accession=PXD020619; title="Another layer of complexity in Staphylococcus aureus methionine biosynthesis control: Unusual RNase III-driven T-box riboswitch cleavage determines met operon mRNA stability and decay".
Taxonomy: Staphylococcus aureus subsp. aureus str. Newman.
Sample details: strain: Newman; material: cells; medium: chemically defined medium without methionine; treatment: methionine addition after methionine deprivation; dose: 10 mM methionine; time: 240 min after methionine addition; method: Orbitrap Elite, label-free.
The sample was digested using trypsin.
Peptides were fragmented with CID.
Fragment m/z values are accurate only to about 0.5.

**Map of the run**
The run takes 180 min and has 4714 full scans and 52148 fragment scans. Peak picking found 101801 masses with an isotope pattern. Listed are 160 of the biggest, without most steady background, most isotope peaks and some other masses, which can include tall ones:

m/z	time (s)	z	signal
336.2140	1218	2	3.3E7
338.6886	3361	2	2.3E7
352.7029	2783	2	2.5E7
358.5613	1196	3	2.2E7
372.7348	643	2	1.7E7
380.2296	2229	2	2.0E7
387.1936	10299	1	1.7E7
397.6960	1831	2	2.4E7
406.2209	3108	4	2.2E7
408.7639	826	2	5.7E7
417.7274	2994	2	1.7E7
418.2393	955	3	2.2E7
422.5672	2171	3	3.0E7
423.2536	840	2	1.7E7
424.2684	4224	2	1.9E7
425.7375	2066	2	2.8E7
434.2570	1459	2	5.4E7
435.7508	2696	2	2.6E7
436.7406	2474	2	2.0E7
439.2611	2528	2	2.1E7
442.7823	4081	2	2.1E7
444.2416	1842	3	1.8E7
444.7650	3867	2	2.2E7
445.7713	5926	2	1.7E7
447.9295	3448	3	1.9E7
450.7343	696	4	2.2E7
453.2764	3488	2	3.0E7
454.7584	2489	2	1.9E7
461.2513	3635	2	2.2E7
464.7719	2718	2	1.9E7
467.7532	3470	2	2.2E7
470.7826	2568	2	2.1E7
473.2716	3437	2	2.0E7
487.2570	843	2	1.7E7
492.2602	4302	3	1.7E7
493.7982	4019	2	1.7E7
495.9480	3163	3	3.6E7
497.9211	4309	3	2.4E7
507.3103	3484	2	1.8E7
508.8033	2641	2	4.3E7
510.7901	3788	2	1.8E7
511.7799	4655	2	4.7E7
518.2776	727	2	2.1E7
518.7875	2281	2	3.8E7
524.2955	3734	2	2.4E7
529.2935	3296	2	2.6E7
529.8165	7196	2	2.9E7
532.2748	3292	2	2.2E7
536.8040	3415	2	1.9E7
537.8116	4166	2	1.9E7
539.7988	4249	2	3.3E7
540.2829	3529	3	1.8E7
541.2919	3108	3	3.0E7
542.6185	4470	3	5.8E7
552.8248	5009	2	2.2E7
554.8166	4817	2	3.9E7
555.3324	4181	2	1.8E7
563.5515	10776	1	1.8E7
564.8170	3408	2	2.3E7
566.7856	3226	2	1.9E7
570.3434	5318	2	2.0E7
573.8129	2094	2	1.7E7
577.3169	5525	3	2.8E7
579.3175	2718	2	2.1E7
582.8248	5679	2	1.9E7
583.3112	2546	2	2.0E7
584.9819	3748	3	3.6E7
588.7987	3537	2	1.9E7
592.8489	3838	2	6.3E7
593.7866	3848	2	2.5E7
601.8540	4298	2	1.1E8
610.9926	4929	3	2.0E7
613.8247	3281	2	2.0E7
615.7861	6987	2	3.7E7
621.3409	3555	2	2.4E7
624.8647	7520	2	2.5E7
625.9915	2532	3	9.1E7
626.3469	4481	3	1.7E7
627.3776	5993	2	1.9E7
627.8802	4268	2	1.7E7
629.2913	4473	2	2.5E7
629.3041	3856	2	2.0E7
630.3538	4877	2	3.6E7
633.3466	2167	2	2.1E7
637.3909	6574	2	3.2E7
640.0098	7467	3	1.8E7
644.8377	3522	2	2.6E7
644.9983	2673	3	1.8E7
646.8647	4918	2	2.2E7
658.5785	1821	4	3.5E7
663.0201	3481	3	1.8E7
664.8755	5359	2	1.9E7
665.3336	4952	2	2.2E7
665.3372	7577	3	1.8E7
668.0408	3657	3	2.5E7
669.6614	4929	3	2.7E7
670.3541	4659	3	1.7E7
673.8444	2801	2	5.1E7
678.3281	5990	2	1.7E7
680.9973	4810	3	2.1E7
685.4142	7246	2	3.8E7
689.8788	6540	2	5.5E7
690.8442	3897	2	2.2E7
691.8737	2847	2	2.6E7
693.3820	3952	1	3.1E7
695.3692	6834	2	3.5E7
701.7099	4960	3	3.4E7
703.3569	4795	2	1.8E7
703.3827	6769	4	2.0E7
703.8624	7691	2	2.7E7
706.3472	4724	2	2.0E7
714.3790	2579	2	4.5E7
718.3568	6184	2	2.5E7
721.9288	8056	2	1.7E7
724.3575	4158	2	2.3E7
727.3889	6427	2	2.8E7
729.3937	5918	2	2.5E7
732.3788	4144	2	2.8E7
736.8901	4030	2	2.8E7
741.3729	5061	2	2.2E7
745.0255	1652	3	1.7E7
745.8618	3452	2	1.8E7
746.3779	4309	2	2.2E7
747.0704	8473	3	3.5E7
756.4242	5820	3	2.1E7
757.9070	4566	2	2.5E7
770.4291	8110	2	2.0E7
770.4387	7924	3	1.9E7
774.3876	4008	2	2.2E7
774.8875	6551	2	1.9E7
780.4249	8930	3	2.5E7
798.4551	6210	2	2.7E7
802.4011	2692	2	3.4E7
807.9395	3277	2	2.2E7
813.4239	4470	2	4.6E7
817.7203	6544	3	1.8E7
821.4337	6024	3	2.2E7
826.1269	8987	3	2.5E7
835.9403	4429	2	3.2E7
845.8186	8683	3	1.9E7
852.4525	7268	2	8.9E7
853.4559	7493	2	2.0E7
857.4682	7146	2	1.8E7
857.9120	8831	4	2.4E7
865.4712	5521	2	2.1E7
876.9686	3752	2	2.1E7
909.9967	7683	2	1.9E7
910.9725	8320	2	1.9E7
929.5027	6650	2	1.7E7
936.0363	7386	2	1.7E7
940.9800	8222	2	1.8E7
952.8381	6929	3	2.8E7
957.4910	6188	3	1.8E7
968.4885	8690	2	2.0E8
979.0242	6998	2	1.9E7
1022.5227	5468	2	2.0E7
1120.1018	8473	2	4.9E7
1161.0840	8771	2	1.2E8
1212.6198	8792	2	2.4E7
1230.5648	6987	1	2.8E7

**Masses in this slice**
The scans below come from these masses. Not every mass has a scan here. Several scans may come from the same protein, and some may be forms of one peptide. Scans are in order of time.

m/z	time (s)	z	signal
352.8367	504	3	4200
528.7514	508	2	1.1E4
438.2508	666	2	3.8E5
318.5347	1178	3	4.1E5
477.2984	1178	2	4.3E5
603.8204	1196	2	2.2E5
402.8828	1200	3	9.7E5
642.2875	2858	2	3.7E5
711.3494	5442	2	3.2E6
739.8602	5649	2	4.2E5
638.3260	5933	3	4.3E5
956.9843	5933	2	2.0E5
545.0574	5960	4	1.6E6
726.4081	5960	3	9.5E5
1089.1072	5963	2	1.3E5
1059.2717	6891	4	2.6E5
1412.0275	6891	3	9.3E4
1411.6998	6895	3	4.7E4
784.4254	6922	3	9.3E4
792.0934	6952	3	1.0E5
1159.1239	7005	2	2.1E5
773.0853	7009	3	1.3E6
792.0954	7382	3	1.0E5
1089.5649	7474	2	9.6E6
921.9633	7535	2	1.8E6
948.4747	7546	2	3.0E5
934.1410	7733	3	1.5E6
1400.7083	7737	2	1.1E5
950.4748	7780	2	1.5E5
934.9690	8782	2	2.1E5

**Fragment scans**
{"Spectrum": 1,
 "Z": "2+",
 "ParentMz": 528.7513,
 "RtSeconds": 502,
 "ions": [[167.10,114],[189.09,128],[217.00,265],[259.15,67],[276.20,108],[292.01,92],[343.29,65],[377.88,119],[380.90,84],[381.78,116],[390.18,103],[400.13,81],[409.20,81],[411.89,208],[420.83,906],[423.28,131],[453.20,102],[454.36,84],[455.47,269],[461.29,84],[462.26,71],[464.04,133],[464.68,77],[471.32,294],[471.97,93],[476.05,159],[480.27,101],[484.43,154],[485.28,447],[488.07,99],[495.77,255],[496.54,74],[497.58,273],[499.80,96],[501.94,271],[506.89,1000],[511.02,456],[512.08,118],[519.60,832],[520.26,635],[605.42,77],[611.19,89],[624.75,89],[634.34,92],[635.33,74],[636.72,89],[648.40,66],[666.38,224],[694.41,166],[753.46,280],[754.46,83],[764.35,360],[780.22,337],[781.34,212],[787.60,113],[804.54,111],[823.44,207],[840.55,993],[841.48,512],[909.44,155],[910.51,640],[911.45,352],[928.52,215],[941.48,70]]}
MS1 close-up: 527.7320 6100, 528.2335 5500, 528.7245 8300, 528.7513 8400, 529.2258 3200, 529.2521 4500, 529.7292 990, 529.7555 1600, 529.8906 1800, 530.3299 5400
Matched peaks:
y3: 423.28
y5: 666.38
y6: 753.46
y7: 840.55
y7^2+: 420.83
y8^2+: 485.28
b2: 217.00
b6: 634.34
b8: 910.51
y2-17: 259.15
y5-18: 648.40
y7-17: 823.44
a2: 189.09
y2 or a3: 276.20
p-18^2+: 519.60
y6 isotope: 754.46
y7 isotope: 841.48
b8 isotope: 911.45
Top hit: SESSSRFEK
How sure: firm

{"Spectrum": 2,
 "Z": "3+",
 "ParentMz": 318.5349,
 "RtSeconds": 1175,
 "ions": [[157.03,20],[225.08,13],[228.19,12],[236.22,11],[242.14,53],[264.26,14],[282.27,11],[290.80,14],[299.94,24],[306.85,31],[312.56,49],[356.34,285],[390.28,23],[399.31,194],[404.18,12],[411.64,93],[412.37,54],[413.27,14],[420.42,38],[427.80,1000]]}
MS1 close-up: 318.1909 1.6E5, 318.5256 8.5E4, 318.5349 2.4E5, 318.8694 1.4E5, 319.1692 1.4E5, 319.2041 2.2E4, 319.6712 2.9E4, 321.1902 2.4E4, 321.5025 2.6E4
Matched peaks:
y8^2+: 399.31
y9^2+: 427.80
y4-18: 356.34
p-18^3+: 312.56
Top hit: VGGRLPGGIK
How sure: firm

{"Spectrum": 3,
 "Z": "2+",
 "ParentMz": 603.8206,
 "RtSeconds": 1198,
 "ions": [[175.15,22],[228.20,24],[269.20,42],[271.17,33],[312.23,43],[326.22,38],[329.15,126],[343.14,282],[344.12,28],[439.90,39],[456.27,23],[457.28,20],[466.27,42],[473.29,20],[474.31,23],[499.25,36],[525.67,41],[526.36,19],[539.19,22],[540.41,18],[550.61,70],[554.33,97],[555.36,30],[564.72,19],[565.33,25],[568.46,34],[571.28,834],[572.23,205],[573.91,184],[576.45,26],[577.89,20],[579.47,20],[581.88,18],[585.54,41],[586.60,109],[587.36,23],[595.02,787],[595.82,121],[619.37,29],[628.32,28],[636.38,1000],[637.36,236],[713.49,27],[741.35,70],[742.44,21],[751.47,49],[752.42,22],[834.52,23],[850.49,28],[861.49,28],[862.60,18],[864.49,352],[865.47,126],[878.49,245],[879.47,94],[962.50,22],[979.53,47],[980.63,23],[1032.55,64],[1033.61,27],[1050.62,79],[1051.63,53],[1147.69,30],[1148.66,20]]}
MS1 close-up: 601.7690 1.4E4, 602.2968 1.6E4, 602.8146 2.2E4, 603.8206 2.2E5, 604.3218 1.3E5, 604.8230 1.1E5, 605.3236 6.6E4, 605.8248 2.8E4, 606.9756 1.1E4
Matched peaks:
y1: 175.15
y3: 329.15
y4: 466.27
y5: 579.47
y6: 636.38
y7: 751.47
y8: 864.49
y9: 979.53
y10: 1050.62
b2: 228.20
b3: 343.14
b4: 456.27
b5: 571.28
b6: 628.32
b7: 741.35
b8: 878.49
y3-17: 312.23
y6-17: 619.37
y9-17: 962.50
b3-17: 326.22
b5-17: 554.33
b8-17: 861.49
a8: 850.49
p-18^2+: 595.02
b5-17 isotope: 555.36
b5 isotope: 572.23
y6 isotope: 637.36
b7 isotope: 742.44
y7 isotope: 752.42
b8-17 isotope: 862.60
y8 isotope: 865.47
b8 isotope: 879.47
y9 isotope: 980.63
y10 isotope: 1051.63
Top hit: RADIDGLHPGR
How sure: firm

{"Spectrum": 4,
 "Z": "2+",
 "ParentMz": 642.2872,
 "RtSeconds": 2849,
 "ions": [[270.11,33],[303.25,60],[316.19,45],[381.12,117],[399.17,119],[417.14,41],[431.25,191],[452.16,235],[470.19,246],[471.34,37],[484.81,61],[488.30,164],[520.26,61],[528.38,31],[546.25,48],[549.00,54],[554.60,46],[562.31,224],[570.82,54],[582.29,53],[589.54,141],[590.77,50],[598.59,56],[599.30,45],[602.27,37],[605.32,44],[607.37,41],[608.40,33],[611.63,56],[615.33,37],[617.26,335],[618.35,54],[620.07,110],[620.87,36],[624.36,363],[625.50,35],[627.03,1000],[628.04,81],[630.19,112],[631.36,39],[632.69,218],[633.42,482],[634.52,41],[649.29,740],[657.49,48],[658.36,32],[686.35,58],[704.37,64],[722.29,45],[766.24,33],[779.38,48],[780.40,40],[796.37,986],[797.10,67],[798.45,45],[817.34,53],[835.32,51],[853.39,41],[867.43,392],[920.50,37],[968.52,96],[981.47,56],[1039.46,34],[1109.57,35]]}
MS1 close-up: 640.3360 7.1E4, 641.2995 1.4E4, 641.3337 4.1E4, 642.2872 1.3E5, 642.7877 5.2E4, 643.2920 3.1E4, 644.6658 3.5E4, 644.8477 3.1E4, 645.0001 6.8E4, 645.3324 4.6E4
Matched peaks:
y2: 303.25
y3: 431.25
y4: 562.31
y5: 649.29
y6: 796.37
y7: 867.43
y8: 968.52
y8^2+: 484.81
y9: 1039.46
y9^2+: 520.26
b3: 316.19
b4: 417.14
b5: 488.30
b7: 722.29
b8: 853.39
b9: 981.47
b10: 1109.57
y6-17: 779.38
b4-18: 399.17
b5-18: 470.19
b6-18: 617.26
b7-18: 704.37
b8-18: 835.32
p-18^2+: 633.42
b5-18 isotope: 471.34
b6-18 isotope: 618.35
Top hit: EDATAFSMQQR
How sure: firm

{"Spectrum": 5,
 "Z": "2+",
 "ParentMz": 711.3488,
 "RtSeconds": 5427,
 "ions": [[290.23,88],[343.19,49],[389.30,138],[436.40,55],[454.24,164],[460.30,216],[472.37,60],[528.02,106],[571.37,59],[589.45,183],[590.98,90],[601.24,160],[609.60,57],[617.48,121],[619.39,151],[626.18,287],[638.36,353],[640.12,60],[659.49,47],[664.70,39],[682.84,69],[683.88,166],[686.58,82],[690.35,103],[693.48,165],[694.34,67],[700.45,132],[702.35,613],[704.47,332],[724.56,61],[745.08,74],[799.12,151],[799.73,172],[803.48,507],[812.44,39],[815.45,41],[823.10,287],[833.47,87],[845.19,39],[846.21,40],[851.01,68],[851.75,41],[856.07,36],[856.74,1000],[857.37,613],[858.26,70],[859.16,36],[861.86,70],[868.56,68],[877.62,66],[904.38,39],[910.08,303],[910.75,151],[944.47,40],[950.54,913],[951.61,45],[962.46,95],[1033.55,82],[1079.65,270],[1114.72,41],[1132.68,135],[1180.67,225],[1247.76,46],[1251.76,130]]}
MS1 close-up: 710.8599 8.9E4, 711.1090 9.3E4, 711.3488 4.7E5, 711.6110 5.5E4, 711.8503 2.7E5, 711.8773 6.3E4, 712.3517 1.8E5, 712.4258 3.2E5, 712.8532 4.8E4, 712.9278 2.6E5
Matched peaks:
y2: 290.23
y3: 389.30
y4: 460.30
y5: 589.45
y6: 704.47
y7: 803.48
y8: 950.54
y9: 1079.65
y10: 1180.67
y10^2+: 590.98
y11: 1251.76
y12^2+: 682.84
b4: 343.19
b5: 472.37
b6: 619.39
b8: 833.47
b9: 962.46
b10: 1033.55
b11: 1132.68
b12: 1247.76
y5-18: 571.37
y11-18^2+: 617.48
b5-18: 454.24
b7-18: 700.45
b8-18: 815.45
b9-18: 944.47
b11-18: 1114.72
p-18^2+: 702.35
y8 isotope: 951.61
Top hit: GIATEFVDEAVDR
How sure: firm

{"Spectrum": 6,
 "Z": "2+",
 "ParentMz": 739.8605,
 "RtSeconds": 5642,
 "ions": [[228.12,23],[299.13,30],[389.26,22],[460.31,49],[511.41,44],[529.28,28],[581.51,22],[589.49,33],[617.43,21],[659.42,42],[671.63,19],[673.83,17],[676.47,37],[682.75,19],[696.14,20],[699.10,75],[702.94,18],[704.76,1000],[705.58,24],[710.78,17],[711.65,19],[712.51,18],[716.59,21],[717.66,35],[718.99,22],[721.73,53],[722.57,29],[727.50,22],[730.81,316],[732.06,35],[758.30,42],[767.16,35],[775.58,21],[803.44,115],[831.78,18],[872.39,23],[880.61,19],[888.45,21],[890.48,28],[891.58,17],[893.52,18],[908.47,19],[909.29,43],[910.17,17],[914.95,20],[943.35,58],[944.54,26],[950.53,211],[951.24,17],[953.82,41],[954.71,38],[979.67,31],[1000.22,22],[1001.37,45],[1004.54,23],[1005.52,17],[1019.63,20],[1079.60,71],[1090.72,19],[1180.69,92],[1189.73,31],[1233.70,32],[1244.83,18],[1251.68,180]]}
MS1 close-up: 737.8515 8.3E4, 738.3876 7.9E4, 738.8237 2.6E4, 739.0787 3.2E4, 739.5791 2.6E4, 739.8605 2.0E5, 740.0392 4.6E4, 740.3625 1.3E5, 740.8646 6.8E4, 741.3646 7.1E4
Relative to scan 5, the neutral mass is about 57.02 Da heavier. The peaks in common include that scan's y3, y4, y5, y7, y8, y9, y10 and y11. Shifted by that mass: scan 5's b5 to 529.28, b6 to 676.47, b8 to 890.48, b9 to 1019.63, b11 to 1189.73.
Matched peaks:
y3: 389.26
y4: 460.31
y5: 589.49
y7: 803.44
y8: 950.53
y9: 1079.60
y10: 1180.69
y11: 1251.68
b2: 228.12
b3: 299.13
b5: 529.28
b6: 676.47
b7: 775.58
b8: 890.48
b9: 1019.63
b11: 1189.73
y11-18: 1233.70
b5-18: 511.41
p-18^2+: 730.81
b8 isotope: 891.58
Top hit: (+57.02)-GIATEFVDEAVDR
How sure: fair

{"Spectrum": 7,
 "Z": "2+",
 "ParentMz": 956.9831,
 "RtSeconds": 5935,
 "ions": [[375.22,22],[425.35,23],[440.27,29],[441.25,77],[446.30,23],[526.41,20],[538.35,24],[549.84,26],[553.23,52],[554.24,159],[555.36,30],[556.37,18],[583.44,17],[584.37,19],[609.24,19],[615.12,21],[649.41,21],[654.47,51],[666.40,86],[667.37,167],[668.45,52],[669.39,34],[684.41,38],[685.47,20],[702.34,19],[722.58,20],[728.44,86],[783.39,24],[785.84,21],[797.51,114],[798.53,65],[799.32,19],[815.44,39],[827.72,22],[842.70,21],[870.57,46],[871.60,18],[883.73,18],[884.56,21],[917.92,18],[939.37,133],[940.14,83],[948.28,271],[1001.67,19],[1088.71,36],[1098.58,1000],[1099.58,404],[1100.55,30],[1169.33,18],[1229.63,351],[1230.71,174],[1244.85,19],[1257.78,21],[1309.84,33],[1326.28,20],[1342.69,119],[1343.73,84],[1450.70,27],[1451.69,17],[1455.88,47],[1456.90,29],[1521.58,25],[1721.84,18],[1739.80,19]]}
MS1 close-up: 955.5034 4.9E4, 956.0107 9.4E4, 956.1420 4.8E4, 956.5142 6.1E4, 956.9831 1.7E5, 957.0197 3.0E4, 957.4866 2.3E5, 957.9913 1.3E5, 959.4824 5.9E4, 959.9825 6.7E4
Matched peaks:
y3: 375.22
y4: 446.30
y5: 583.44
y6: 654.47
y7: 783.39
y8: 870.57
y10: 1098.58
y10^2+: 549.84
y11: 1229.63
y12: 1342.69
y13: 1455.88
y13^2+: 728.44
y14^2+: 785.84
y15^2+: 842.70
b6: 684.41
b7: 815.44
b4-18: 440.27
b4-17: 441.25
b5-18: 553.23
b5-17: 554.24
b6-18: 666.40
b6-17: 667.37
b7-18: 797.51
b13-17: 1450.70
b16-17: 1721.84
p-18^2+: 948.28
b5-17 isotope: 555.36
b6-17 isotope: 668.45
b6 isotope: 685.47
y8 isotope: 871.60
y10 isotope: 1099.58
y11 isotope: 1230.71
y12 isotope: 1343.73
b13-17 isotope: 1451.69
y13 isotope: 1456.90
Top hit: QTIDLLMPMSEAHASLR
How sure: firm

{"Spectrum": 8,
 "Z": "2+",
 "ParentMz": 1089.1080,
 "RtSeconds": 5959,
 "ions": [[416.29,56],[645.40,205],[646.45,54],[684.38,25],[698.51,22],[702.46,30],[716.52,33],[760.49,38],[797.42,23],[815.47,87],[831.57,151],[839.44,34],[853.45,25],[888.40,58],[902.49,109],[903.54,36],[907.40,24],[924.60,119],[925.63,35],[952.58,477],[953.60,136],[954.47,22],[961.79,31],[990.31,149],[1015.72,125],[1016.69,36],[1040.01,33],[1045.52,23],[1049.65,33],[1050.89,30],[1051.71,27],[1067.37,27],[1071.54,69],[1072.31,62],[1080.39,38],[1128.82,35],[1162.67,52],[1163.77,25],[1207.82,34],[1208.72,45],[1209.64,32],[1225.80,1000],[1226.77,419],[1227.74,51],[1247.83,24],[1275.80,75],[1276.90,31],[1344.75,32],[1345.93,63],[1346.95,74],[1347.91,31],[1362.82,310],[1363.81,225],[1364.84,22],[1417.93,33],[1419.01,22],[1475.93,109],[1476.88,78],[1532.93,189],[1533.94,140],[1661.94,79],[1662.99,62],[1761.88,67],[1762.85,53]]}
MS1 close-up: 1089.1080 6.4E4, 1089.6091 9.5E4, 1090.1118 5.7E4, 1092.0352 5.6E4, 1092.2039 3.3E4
Matched peaks:
y3: 416.29
y5: 645.40
y6: 760.49
y7: 831.57
y8: 902.49
y9: 1015.72
y10: 1128.82
y11: 1225.80
y12: 1362.82
y13: 1475.93
y15: 1661.94
y17^2+: 961.79
y18^2+: 990.31
b7: 702.46
b8: 815.47
b9: 952.58
b10: 1049.65
b11: 1162.67
b12: 1275.80
b13: 1346.95
b14: 1417.93
b15: 1532.93
b17: 1761.88
y11-18: 1207.82
y11-17: 1208.72
y12-18: 1344.75
b7-18: 684.38
b8-18: 797.42
a9: 924.60
a12: 1247.83
y5 isotope: 646.45
y8 isotope: 903.54
b9 isotope: 953.60
y9 isotope: 1016.69
b11 isotope: 1163.77
y11-17 isotope: 1209.64
y11 isotope: 1226.77
b12 isotope: 1276.90
b13 isotope: 1347.91
y12 isotope: 1363.81
b14 isotope: 1419.01
y13 isotope: 1476.88
b15 isotope: 1533.94
y15 isotope: 1662.99
b17 isotope: 1762.85
Top hit: VVGFIGELHPILAADNDLKR
How sure: firm

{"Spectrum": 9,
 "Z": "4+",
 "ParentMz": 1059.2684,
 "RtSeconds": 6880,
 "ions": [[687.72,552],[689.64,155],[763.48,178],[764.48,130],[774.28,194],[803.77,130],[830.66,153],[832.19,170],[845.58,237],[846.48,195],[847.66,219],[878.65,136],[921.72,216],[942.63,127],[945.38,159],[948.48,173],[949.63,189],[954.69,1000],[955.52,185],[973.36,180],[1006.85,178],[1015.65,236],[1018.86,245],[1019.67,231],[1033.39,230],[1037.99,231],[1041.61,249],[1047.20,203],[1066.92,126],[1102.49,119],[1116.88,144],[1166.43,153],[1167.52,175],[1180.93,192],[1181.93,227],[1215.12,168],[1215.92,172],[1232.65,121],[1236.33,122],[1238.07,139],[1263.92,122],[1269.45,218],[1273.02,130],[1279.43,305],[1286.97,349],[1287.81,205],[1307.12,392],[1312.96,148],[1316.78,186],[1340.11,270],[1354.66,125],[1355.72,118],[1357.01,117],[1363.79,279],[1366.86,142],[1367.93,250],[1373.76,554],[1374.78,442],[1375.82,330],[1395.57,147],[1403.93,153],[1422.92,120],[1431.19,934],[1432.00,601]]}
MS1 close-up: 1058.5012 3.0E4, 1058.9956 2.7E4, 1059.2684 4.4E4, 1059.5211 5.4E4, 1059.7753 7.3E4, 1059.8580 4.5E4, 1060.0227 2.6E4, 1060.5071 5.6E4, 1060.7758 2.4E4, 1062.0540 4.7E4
Matched peaks:
y9: 948.48
y13: 1373.76
y13^2+: 687.72
b11: 1279.43
b23^2+: 1286.97
b25^2+: 1395.57
b26^2+: 1431.19
b17^2+ or b26^3+: 954.69
y13 isotope: 1374.78
Top hit: HPDADKLN(+0.98)VC(+57.02)QVDIGEDEPVQIVC(+57.02)GAPNVDAGQYVIVAK
How sure: tentative
Runners-up: HPDADKLNVC(+57.02)Q(+0.98)VDIGEDEPVQIVC(+57.02)GAPNVDAGQYVIVAK (speculative)
Localization is not certain.

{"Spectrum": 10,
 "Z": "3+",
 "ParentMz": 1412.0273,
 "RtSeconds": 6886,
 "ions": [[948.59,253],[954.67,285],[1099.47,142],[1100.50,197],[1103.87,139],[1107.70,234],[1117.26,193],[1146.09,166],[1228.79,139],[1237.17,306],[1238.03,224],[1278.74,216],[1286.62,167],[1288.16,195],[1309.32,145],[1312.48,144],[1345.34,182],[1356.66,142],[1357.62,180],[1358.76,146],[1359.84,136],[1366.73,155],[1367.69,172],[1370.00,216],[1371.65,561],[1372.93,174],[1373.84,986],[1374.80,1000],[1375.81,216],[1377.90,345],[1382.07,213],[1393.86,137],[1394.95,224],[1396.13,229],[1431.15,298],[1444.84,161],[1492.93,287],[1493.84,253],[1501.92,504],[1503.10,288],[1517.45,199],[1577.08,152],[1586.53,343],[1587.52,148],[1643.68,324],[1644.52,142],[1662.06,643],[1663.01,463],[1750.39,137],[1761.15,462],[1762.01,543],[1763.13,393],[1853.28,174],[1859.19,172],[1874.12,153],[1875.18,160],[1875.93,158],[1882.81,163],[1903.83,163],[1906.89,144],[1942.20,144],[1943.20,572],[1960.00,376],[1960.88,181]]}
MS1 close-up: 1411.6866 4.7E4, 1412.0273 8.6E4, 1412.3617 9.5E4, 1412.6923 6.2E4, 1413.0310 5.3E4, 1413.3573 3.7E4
Matched peaks:
y13: 1373.84
y14: 1444.84
y15: 1501.92
y16: 1662.06
y17: 1761.15
y18: 1874.12
y26^2+: 1371.65
b11: 1278.74
b12: 1377.90
b13: 1492.93
b22^2+: 1237.17
b26^2+: 1431.15
b30^2+: 1643.68
b34^2+: 1853.28
b20-18^2+: 1107.70
b29-18^2+: 1577.08
y24^2+ or b23^2+: 1286.62
y13 isotope: 1374.80
b13 isotope: 1493.84
y15 isotope: 1503.10
y17 isotope: 1762.01
y18 isotope: 1875.18
Top hit: HPDADKLNVC(+57.02)QVDIGEDEPVQIVC(+57.02)GAPNVDAGQYVIVAK via the M+1 peak
How sure: speculative
Runners-up: HPDADKLN(+0.98)VC(+57.02)QVDIGEDEPVQIVC(+57.02)GAPNVDAGQYVIVAK (speculative); HPDADKLNVC(+57.02)Q(+0.98)VDIGEDEPVQIVC(+57.02)GAPNVDAGQYVIVAK (speculative); HPDADKLNVC(+57.02)QVDIGEDEPVQIVC(+57.02)GAPN(+0.98)VDAGQYVIVAK (speculative)

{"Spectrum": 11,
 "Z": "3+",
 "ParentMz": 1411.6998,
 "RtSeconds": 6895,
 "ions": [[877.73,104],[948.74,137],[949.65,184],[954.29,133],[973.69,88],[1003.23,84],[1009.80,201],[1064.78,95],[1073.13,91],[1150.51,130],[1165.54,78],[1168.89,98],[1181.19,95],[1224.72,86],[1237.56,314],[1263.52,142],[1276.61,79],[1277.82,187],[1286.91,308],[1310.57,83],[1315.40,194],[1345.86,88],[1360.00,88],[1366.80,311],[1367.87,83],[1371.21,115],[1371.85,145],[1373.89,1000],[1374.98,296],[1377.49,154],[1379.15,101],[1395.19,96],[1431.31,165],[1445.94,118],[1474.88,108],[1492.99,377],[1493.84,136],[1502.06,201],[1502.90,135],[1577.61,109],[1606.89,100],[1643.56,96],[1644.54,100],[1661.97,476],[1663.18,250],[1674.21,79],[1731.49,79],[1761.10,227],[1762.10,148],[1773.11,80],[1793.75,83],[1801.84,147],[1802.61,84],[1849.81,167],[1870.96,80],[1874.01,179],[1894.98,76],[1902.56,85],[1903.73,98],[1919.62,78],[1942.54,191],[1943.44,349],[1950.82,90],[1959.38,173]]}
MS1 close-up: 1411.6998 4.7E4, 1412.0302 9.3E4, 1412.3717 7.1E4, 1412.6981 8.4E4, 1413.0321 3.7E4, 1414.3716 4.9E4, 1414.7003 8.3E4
Matched peaks:
y8: 877.73
y9: 948.74
y12: 1276.61
y13: 1373.89
y15: 1502.06
y16: 1661.97
y17: 1761.10
y18: 1874.01
y26^2+: 1371.21
y34^2+: 1849.81
y36^2+: 1942.54
b10: 1150.51
b13: 1492.99
b22^2+: 1237.56
b24^2+: 1366.80
b25^2+: 1395.19
b30^2+: 1643.56
b35^2+: 1902.56
b36^2+: 1959.38
b9-17: 973.69
b13-18: 1474.88
b17^2+ or b26^3+: 954.29
y13 isotope: 1374.98
b13 isotope: 1493.84
y15 isotope: 1502.90
y17 isotope: 1762.10
Top hit: HPDADKLNVC(+57.02)QVDIGEDEPVQIVC(+57.02)GAPNVDAGQYVIVAK
How sure: good

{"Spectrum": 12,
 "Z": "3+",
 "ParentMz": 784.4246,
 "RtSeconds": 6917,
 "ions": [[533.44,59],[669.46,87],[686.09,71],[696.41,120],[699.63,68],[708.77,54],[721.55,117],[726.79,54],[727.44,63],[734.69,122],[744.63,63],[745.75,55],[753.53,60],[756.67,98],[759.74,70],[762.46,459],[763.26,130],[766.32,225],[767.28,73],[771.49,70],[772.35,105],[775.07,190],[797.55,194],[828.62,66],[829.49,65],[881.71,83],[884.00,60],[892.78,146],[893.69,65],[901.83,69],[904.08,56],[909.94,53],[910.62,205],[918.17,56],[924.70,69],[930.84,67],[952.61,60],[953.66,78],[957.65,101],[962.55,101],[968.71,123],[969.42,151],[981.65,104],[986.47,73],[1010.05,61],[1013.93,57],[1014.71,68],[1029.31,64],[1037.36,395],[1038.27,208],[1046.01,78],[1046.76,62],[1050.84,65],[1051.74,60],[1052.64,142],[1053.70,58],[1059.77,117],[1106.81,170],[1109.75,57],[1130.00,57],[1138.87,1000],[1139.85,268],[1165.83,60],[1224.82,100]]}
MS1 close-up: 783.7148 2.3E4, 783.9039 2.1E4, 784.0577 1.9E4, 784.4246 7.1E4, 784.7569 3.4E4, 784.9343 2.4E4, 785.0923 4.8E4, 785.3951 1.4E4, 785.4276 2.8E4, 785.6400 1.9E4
Matched peaks:
y5: 533.44
y6: 696.41
y7: 797.55
y8: 910.62
y9: 981.65
y10: 1109.75
y11: 1224.82
y12^2+: 669.46
b9: 957.65
b10: 1014.71
b13^2+: 686.09
b14^2+: 721.55
b16^2+: 828.62
b18^2+: 953.66
b20^2+: 1059.77
Top hit: MVKEVLEGAGLDQAITYSLVSK
How sure: firm

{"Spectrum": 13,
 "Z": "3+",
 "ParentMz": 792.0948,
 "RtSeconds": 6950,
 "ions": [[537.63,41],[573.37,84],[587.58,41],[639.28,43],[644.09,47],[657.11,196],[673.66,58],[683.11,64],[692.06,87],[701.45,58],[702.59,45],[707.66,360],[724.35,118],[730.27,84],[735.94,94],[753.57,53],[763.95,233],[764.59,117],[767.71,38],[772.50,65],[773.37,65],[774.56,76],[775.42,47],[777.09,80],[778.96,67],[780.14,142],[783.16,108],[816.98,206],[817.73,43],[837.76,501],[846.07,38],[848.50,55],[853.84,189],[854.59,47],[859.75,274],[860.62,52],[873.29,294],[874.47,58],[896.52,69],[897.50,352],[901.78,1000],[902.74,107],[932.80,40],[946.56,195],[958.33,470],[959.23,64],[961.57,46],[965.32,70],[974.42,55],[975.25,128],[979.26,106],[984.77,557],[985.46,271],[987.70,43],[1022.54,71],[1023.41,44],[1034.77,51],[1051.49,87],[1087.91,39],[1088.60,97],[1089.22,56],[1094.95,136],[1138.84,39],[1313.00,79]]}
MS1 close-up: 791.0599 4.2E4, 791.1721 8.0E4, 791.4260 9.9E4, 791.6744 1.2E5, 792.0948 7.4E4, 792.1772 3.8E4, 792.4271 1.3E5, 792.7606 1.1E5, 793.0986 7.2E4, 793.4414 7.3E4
Matched peaks:
y11^2+: 657.11
y12^2+: 707.66
y13^2+: 763.95
y14^2+: 837.76
y15^2+: 873.29
y16^2+: 901.78
y17^2+: 958.33
y18^2+: 1022.54
y19^2+: 1051.49
y20^2+: 1094.95
y20^3+: 730.27
b6: 573.37
b8: 701.45
b9: 848.50
b10: 961.57
Top hit: VSSGELGAFITPIDITADK(+57.02)INR
How sure: tentative
Runners-up: VSSGELGAFITPIDITAD(+57.02)KINR (speculative)
Localization is not certain.

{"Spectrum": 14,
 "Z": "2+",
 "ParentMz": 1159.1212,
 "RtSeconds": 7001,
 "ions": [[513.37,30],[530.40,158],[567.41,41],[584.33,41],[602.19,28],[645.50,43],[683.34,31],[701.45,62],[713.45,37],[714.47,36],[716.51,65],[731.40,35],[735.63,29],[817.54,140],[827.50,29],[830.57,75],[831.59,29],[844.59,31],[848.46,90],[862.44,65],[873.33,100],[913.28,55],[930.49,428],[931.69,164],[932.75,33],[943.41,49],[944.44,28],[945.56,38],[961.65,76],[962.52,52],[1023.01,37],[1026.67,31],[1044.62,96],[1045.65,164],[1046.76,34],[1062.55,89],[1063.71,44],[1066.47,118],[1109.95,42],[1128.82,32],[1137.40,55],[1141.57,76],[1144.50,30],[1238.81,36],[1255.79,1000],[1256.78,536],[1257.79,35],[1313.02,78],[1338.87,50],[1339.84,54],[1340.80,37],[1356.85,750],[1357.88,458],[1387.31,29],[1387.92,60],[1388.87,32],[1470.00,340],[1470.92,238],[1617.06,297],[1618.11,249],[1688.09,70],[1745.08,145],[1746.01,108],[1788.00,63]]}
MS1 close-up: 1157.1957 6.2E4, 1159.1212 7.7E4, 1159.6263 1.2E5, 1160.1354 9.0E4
Matched peaks:
y4: 530.40
y5: 645.50
y6: 716.51
y7: 817.54
y8: 930.49
y9: 1045.65
y11: 1255.79
y12: 1356.85
y13: 1470.00
y13^2+: 735.63
y14: 1617.06
y15: 1688.09
y15^2+: 844.59
y16: 1745.08
y16^2+: 873.33
y20^2+: 1066.47
b8: 701.45
b9: 848.46
b10: 961.65
b11: 1062.55
b14: 1387.92
b18: 1788.00
y4-17: 513.37
y11-17: 1238.81
y12-18: 1338.87
y12-17: 1339.84
b8-18: 683.34
b9-18: 830.57
b11-18: 1044.62
b9-18 isotope: 831.59
b10 isotope: 962.52
y9 isotope: 1046.76
b11 isotope: 1063.71
y11 isotope: 1256.78
y12-17 isotope: 1340.80
y12 isotope: 1357.88
b14 isotope: 1388.87
y13 isotope: 1470.92
y14 isotope: 1618.11
y16 isotope: 1746.01
Top hit: VSSGELGAFITPIDITADKINR
How sure: firm

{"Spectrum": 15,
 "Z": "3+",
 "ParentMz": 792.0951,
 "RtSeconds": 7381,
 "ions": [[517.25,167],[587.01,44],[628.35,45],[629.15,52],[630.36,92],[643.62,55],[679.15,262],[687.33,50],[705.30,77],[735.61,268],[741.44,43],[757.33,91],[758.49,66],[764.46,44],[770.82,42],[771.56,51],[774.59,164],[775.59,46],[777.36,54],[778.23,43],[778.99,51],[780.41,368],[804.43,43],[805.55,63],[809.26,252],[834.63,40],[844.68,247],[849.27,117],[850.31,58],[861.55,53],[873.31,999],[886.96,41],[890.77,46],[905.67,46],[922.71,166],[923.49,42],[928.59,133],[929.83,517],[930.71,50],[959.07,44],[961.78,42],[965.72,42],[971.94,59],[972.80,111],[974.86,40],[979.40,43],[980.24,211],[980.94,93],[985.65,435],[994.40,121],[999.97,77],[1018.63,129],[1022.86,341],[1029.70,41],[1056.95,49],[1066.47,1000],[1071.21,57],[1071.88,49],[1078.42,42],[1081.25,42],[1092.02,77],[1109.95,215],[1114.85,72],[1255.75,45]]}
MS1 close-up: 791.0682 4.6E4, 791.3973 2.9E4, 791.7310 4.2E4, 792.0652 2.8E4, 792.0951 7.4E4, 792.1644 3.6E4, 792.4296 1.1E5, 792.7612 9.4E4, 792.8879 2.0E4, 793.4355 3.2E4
Compared with scan 14, the neutral mass is about 57.04 Da heavier. Recurring here: that scan's y11, y13^2+, y15^2+, y16^2+ and y20^2+. Shifted by that mass: scan 14's b9 to 905.67, b10 to 1018.63.
Matched peaks:
y11: 1255.75
y12^2+: 679.15
y13^2+: 735.61
y14^2+: 809.26
y15^2+: 844.68
y16^2+: 873.31
y17^2+: 929.83
y18^2+: 994.40
y19^2+: 1022.86
y20^2+: 1066.47
y21^2+: 1109.95
b5: 517.25
b6: 630.36
b7: 687.33
b9: 905.67
b10: 1018.63
Top hit: (+57.02)-VSSGELGAFITPIDITADKINR
How sure: good

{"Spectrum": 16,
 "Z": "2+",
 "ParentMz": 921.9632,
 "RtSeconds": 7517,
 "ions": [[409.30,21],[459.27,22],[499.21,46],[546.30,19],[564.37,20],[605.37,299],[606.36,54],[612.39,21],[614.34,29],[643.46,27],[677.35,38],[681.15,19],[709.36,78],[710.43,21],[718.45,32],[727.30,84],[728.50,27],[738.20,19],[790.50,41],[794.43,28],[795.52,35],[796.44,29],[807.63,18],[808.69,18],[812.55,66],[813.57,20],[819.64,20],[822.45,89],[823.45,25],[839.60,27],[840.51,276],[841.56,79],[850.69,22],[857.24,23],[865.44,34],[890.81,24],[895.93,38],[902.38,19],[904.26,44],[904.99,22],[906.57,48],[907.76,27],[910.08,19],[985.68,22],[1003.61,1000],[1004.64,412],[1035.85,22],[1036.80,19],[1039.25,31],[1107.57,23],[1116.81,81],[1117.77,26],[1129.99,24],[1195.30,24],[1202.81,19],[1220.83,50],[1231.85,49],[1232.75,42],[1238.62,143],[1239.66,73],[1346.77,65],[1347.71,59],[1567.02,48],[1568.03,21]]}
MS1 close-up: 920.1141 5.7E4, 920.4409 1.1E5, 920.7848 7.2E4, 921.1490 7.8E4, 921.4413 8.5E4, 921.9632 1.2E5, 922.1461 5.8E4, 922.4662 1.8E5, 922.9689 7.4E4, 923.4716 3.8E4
Matched peaks:
y3: 409.30
y5: 605.37
y6: 718.45
y8: 906.57
y9: 1003.61
y10: 1116.81
y11: 1231.85
y12: 1346.77
y14: 1567.02
b5: 612.39
b6: 727.30
b7: 840.51
b11: 1238.62
y9-18: 985.68
b6-18: 709.36
b7-18: 822.45
b10-18: 1107.57
a7: 812.55
y5 isotope: 606.36
b6-18 isotope: 710.43
b6 isotope: 728.50
b7-18 isotope: 823.45
b7 isotope: 841.56
y8 isotope: 907.76
y9 isotope: 1004.64
y10 isotope: 1117.77
y11 isotope: 1232.75
b11 isotope: 1239.66
y12 isotope: 1347.71
y14 isotope: 1568.03
Top hit: IYGYDDIPSTLPVFDK
How sure: firm

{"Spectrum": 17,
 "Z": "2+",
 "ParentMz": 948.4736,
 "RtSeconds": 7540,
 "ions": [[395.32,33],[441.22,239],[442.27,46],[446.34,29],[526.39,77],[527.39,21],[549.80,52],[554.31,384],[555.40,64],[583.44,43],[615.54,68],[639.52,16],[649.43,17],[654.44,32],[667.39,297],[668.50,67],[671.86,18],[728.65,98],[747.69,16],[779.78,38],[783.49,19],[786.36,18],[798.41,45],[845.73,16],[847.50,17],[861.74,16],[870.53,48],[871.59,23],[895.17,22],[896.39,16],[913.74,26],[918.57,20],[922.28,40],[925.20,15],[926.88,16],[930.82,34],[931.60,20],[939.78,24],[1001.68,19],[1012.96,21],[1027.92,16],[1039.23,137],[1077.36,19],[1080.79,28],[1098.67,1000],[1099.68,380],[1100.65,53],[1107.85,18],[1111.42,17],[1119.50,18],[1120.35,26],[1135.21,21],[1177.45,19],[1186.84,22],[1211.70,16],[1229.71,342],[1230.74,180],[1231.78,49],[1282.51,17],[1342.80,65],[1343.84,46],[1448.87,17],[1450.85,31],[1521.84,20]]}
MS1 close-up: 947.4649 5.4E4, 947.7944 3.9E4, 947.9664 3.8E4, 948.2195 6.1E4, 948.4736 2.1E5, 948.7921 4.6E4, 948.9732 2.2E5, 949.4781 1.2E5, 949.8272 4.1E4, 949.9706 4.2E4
Compared with scan 7, this peptide measures about 17.02 Da lighter. The peaks in common include that scan's y6, y7, y8, y10, y10^2+, y11, y12 and y13^2+. Shifted by that mass: scan 7's b6 to 667.39, b7 to 798.41.
Matched peaks:
y4: 446.34
y5: 583.44
y6: 654.44
y7: 783.49
y8: 870.53
y10: 1098.67
y10^2+: 549.80
y11: 1229.71
y11^2+: 615.54
y12: 1342.80
y13^2+: 728.65
b4: 441.22
b5: 554.31
b6: 667.39
b7: 798.41
b13: 1450.85
b14: 1521.84
a5: 526.39
p-18^2+: 939.78
b4 isotope: 442.27
b5 isotope: 555.40
b6 isotope: 668.50
y8 isotope: 871.59
y10 isotope: 1099.68
y11 isotope: 1230.74
y12 isotope: 1343.84
Top hit: (-17.03)-QTIDLLMPMSEAHASLR
How sure: firm

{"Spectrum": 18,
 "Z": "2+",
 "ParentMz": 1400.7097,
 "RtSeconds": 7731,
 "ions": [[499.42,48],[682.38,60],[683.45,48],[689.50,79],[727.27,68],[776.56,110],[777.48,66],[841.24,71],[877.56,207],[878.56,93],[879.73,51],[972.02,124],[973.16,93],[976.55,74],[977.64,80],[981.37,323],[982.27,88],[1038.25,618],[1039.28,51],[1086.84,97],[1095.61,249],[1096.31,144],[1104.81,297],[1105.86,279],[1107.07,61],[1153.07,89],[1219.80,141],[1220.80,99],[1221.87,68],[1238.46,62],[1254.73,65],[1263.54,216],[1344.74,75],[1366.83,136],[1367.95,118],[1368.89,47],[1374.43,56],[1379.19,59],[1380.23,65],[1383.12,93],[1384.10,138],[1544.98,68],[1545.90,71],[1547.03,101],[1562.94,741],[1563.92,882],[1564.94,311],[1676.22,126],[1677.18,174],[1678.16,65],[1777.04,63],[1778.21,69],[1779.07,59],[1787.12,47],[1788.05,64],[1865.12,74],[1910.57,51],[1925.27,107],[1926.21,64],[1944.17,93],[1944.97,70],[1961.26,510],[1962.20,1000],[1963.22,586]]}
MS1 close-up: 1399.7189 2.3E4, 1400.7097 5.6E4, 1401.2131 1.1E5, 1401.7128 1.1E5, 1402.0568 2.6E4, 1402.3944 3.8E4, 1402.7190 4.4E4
Against scan 16, this peptide measures about 957.49 Da heavier. Moved by the same mass: that scan's y3 to 1366.83 (y12 here), y5 to 1562.94 (y14 here), y6 to 1676.22 (y15 here), y9 to 1961.26 (y18 here).
Matched peaks:
y6: 689.50
y7: 776.56
y8: 877.56
y9: 976.55
y10: 1104.81
y11: 1219.80
y12: 1366.83
y14: 1562.94
y15: 1676.22
y16: 1777.04
y18: 1961.26
y18^2+: 981.37
y21^2+: 1153.07
y14-18: 1544.98
y14-17: 1545.90
y18-17: 1944.17
b14-18: 1563.92
y7 isotope: 777.48
y8 isotope: 878.56
y12 isotope: 1367.95
b14-18 isotope: 1564.94
y16 isotope: 1778.21
Top hit: IYGYDDIPSTLPVFDKVTSGQLTDR
How sure: firm

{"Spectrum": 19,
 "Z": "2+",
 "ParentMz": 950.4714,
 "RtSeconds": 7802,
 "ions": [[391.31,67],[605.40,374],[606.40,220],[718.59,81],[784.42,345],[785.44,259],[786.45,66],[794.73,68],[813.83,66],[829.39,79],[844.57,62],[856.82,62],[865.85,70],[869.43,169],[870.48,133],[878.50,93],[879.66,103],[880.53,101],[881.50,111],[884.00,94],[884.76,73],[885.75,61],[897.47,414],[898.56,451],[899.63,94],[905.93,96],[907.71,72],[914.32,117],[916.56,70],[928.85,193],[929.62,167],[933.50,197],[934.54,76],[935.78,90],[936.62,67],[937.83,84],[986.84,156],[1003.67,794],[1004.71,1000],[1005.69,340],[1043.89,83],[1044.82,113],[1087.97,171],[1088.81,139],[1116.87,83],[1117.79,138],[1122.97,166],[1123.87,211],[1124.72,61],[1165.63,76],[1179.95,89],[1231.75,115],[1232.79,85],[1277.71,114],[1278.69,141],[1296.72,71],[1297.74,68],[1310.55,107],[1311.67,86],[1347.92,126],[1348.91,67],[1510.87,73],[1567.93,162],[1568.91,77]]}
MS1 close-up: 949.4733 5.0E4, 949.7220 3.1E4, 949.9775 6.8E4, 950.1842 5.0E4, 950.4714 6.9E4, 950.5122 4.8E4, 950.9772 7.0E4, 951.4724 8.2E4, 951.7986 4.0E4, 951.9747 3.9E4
Matched peaks:
y5: 605.40
y6: 718.59
y9: 1003.67
y11: 1231.75
b6: 784.42
b7: 897.47
b10-17: 1165.63
b11-18: 1277.71
a7: 869.43
y11 isotope: 1232.79
Top hit: (+57.02)-IYGYDDIPSTLPVFDK
How sure: speculative

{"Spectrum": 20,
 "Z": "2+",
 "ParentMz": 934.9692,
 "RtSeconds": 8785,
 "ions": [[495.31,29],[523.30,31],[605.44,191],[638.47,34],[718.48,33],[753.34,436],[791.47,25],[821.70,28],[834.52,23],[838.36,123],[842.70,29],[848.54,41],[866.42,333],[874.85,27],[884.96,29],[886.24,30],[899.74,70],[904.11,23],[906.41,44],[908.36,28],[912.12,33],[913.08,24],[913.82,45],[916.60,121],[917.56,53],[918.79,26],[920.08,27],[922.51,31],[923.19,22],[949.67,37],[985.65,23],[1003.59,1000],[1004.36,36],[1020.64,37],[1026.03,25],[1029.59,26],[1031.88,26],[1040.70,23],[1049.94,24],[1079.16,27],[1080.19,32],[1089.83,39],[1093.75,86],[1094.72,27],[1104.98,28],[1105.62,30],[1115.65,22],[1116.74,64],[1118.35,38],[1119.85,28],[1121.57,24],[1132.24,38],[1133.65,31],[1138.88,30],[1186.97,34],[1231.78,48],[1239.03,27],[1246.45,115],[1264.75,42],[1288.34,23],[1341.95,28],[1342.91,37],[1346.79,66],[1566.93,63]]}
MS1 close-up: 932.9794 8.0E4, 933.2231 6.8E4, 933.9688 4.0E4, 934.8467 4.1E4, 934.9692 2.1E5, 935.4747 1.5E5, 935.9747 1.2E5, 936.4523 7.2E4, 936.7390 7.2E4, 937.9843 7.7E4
Relative to scan 16, the neutral mass is about 26.01 Da heavier. Recurring here: that scan's y5, y6, y9, y10, y11, y12 and y14. Shifted by that mass: that scan's b5 to 638.47, b6 to 753.34, b7 to 866.42, b11 to 1264.75.
Matched peaks:
y5: 605.44
y6: 718.48
y9: 1003.59
y10: 1116.74
y11: 1231.78
y12: 1346.79
y14: 1566.93
b4: 523.30
b5: 638.47
b6: 753.34
b7: 866.42
b11: 1264.75
y9-18: 985.65
b7-18: 848.54
b10-18: 1133.65
b11-18: 1246.45
a4: 495.31
a7: 838.36
Top hit: (+26.02)-IYGYDDIPSTLPVFDK
How sure: good

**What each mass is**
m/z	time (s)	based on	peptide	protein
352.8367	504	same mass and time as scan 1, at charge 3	SESSSRFEK	pheT
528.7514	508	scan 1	SESSSRFEK	pheT
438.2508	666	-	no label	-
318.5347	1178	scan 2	VGGRLPGGIK	pheT
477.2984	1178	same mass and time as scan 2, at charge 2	VGGRLPGGIK	pheT
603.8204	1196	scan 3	RADIDGLHPGR	pheT
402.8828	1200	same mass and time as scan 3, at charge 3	RADIDGLHPGR	pheT
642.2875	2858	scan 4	EDATAFSMQQR	pheT
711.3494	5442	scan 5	GIATEFVDEAVDR	pheT
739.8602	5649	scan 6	(+57.02)-GIATEFVDEAVDR (uncertain)	pheT, if the peptide is right
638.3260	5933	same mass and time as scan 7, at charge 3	QTIDLLMPMSEAHASLR	pheT
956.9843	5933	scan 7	QTIDLLMPMSEAHASLR	pheT
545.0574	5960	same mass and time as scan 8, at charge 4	VVGFIGELHPILAADNDLKR	a variant or close relative of pheT
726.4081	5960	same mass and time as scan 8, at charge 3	VVGFIGELHPILAADNDLKR	a variant or close relative of pheT
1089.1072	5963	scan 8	VVGFIGELHPILAADNDLKR	a variant or close relative of pheT
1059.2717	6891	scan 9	HPDADKLN(+0.98)VC(+57.02)QVDIGEDEPVQIVC(+57.02)GAPNVDAGQYVIVAK (uncertain)	pheT, if the peptide is right
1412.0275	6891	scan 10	HPDADKLNVC(+57.02)QVDIGEDEPVQIVC(+57.02)GAPNVDAGQYVIVAK via the M+1 peak (only a guess)	pheT, if the peptide is right
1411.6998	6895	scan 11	HPDADKLNVC(+57.02)QVDIGEDEPVQIVC(+57.02)GAPNVDAGQYVIVAK	pheT
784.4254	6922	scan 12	MVKEVLEGAGLDQAITYSLVSK	pheT
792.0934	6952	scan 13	VSSGELGAFITPIDITADK(+57.02)INR (uncertain)	pheT, if the peptide is right
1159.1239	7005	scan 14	VSSGELGAFITPIDITADKINR	pheT
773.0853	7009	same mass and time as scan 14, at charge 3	VSSGELGAFITPIDITADKINR	pheT
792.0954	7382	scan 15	(+57.02)-VSSGELGAFITPIDITADKINR	pheT
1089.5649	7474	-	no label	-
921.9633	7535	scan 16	IYGYDDIPSTLPVFDK	pheT
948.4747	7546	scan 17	(-17.03)-QTIDLLMPMSEAHASLR	pheT
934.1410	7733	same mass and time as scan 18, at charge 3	IYGYDDIPSTLPVFDKVTSGQLTDR	pheT
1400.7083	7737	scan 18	IYGYDDIPSTLPVFDKVTSGQLTDR	pheT
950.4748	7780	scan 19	(+57.02)-IYGYDDIPSTLPVFDK (only a guess)	pheT, if the peptide is right
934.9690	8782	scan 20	(+26.02)-IYGYDDIPSTLPVFDK	pheT

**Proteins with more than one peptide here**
- Scans 1, 2, 3, 4, 5, 7, 8, 11, 12, 14, 15, 16, 17, 18 and 20: 12 peptides of Phenylalanine--tRNA ligase beta subunit (pheT, P67040) or of its close relatives. Scans 6, 9, 10, 13 and 19 may belong here too.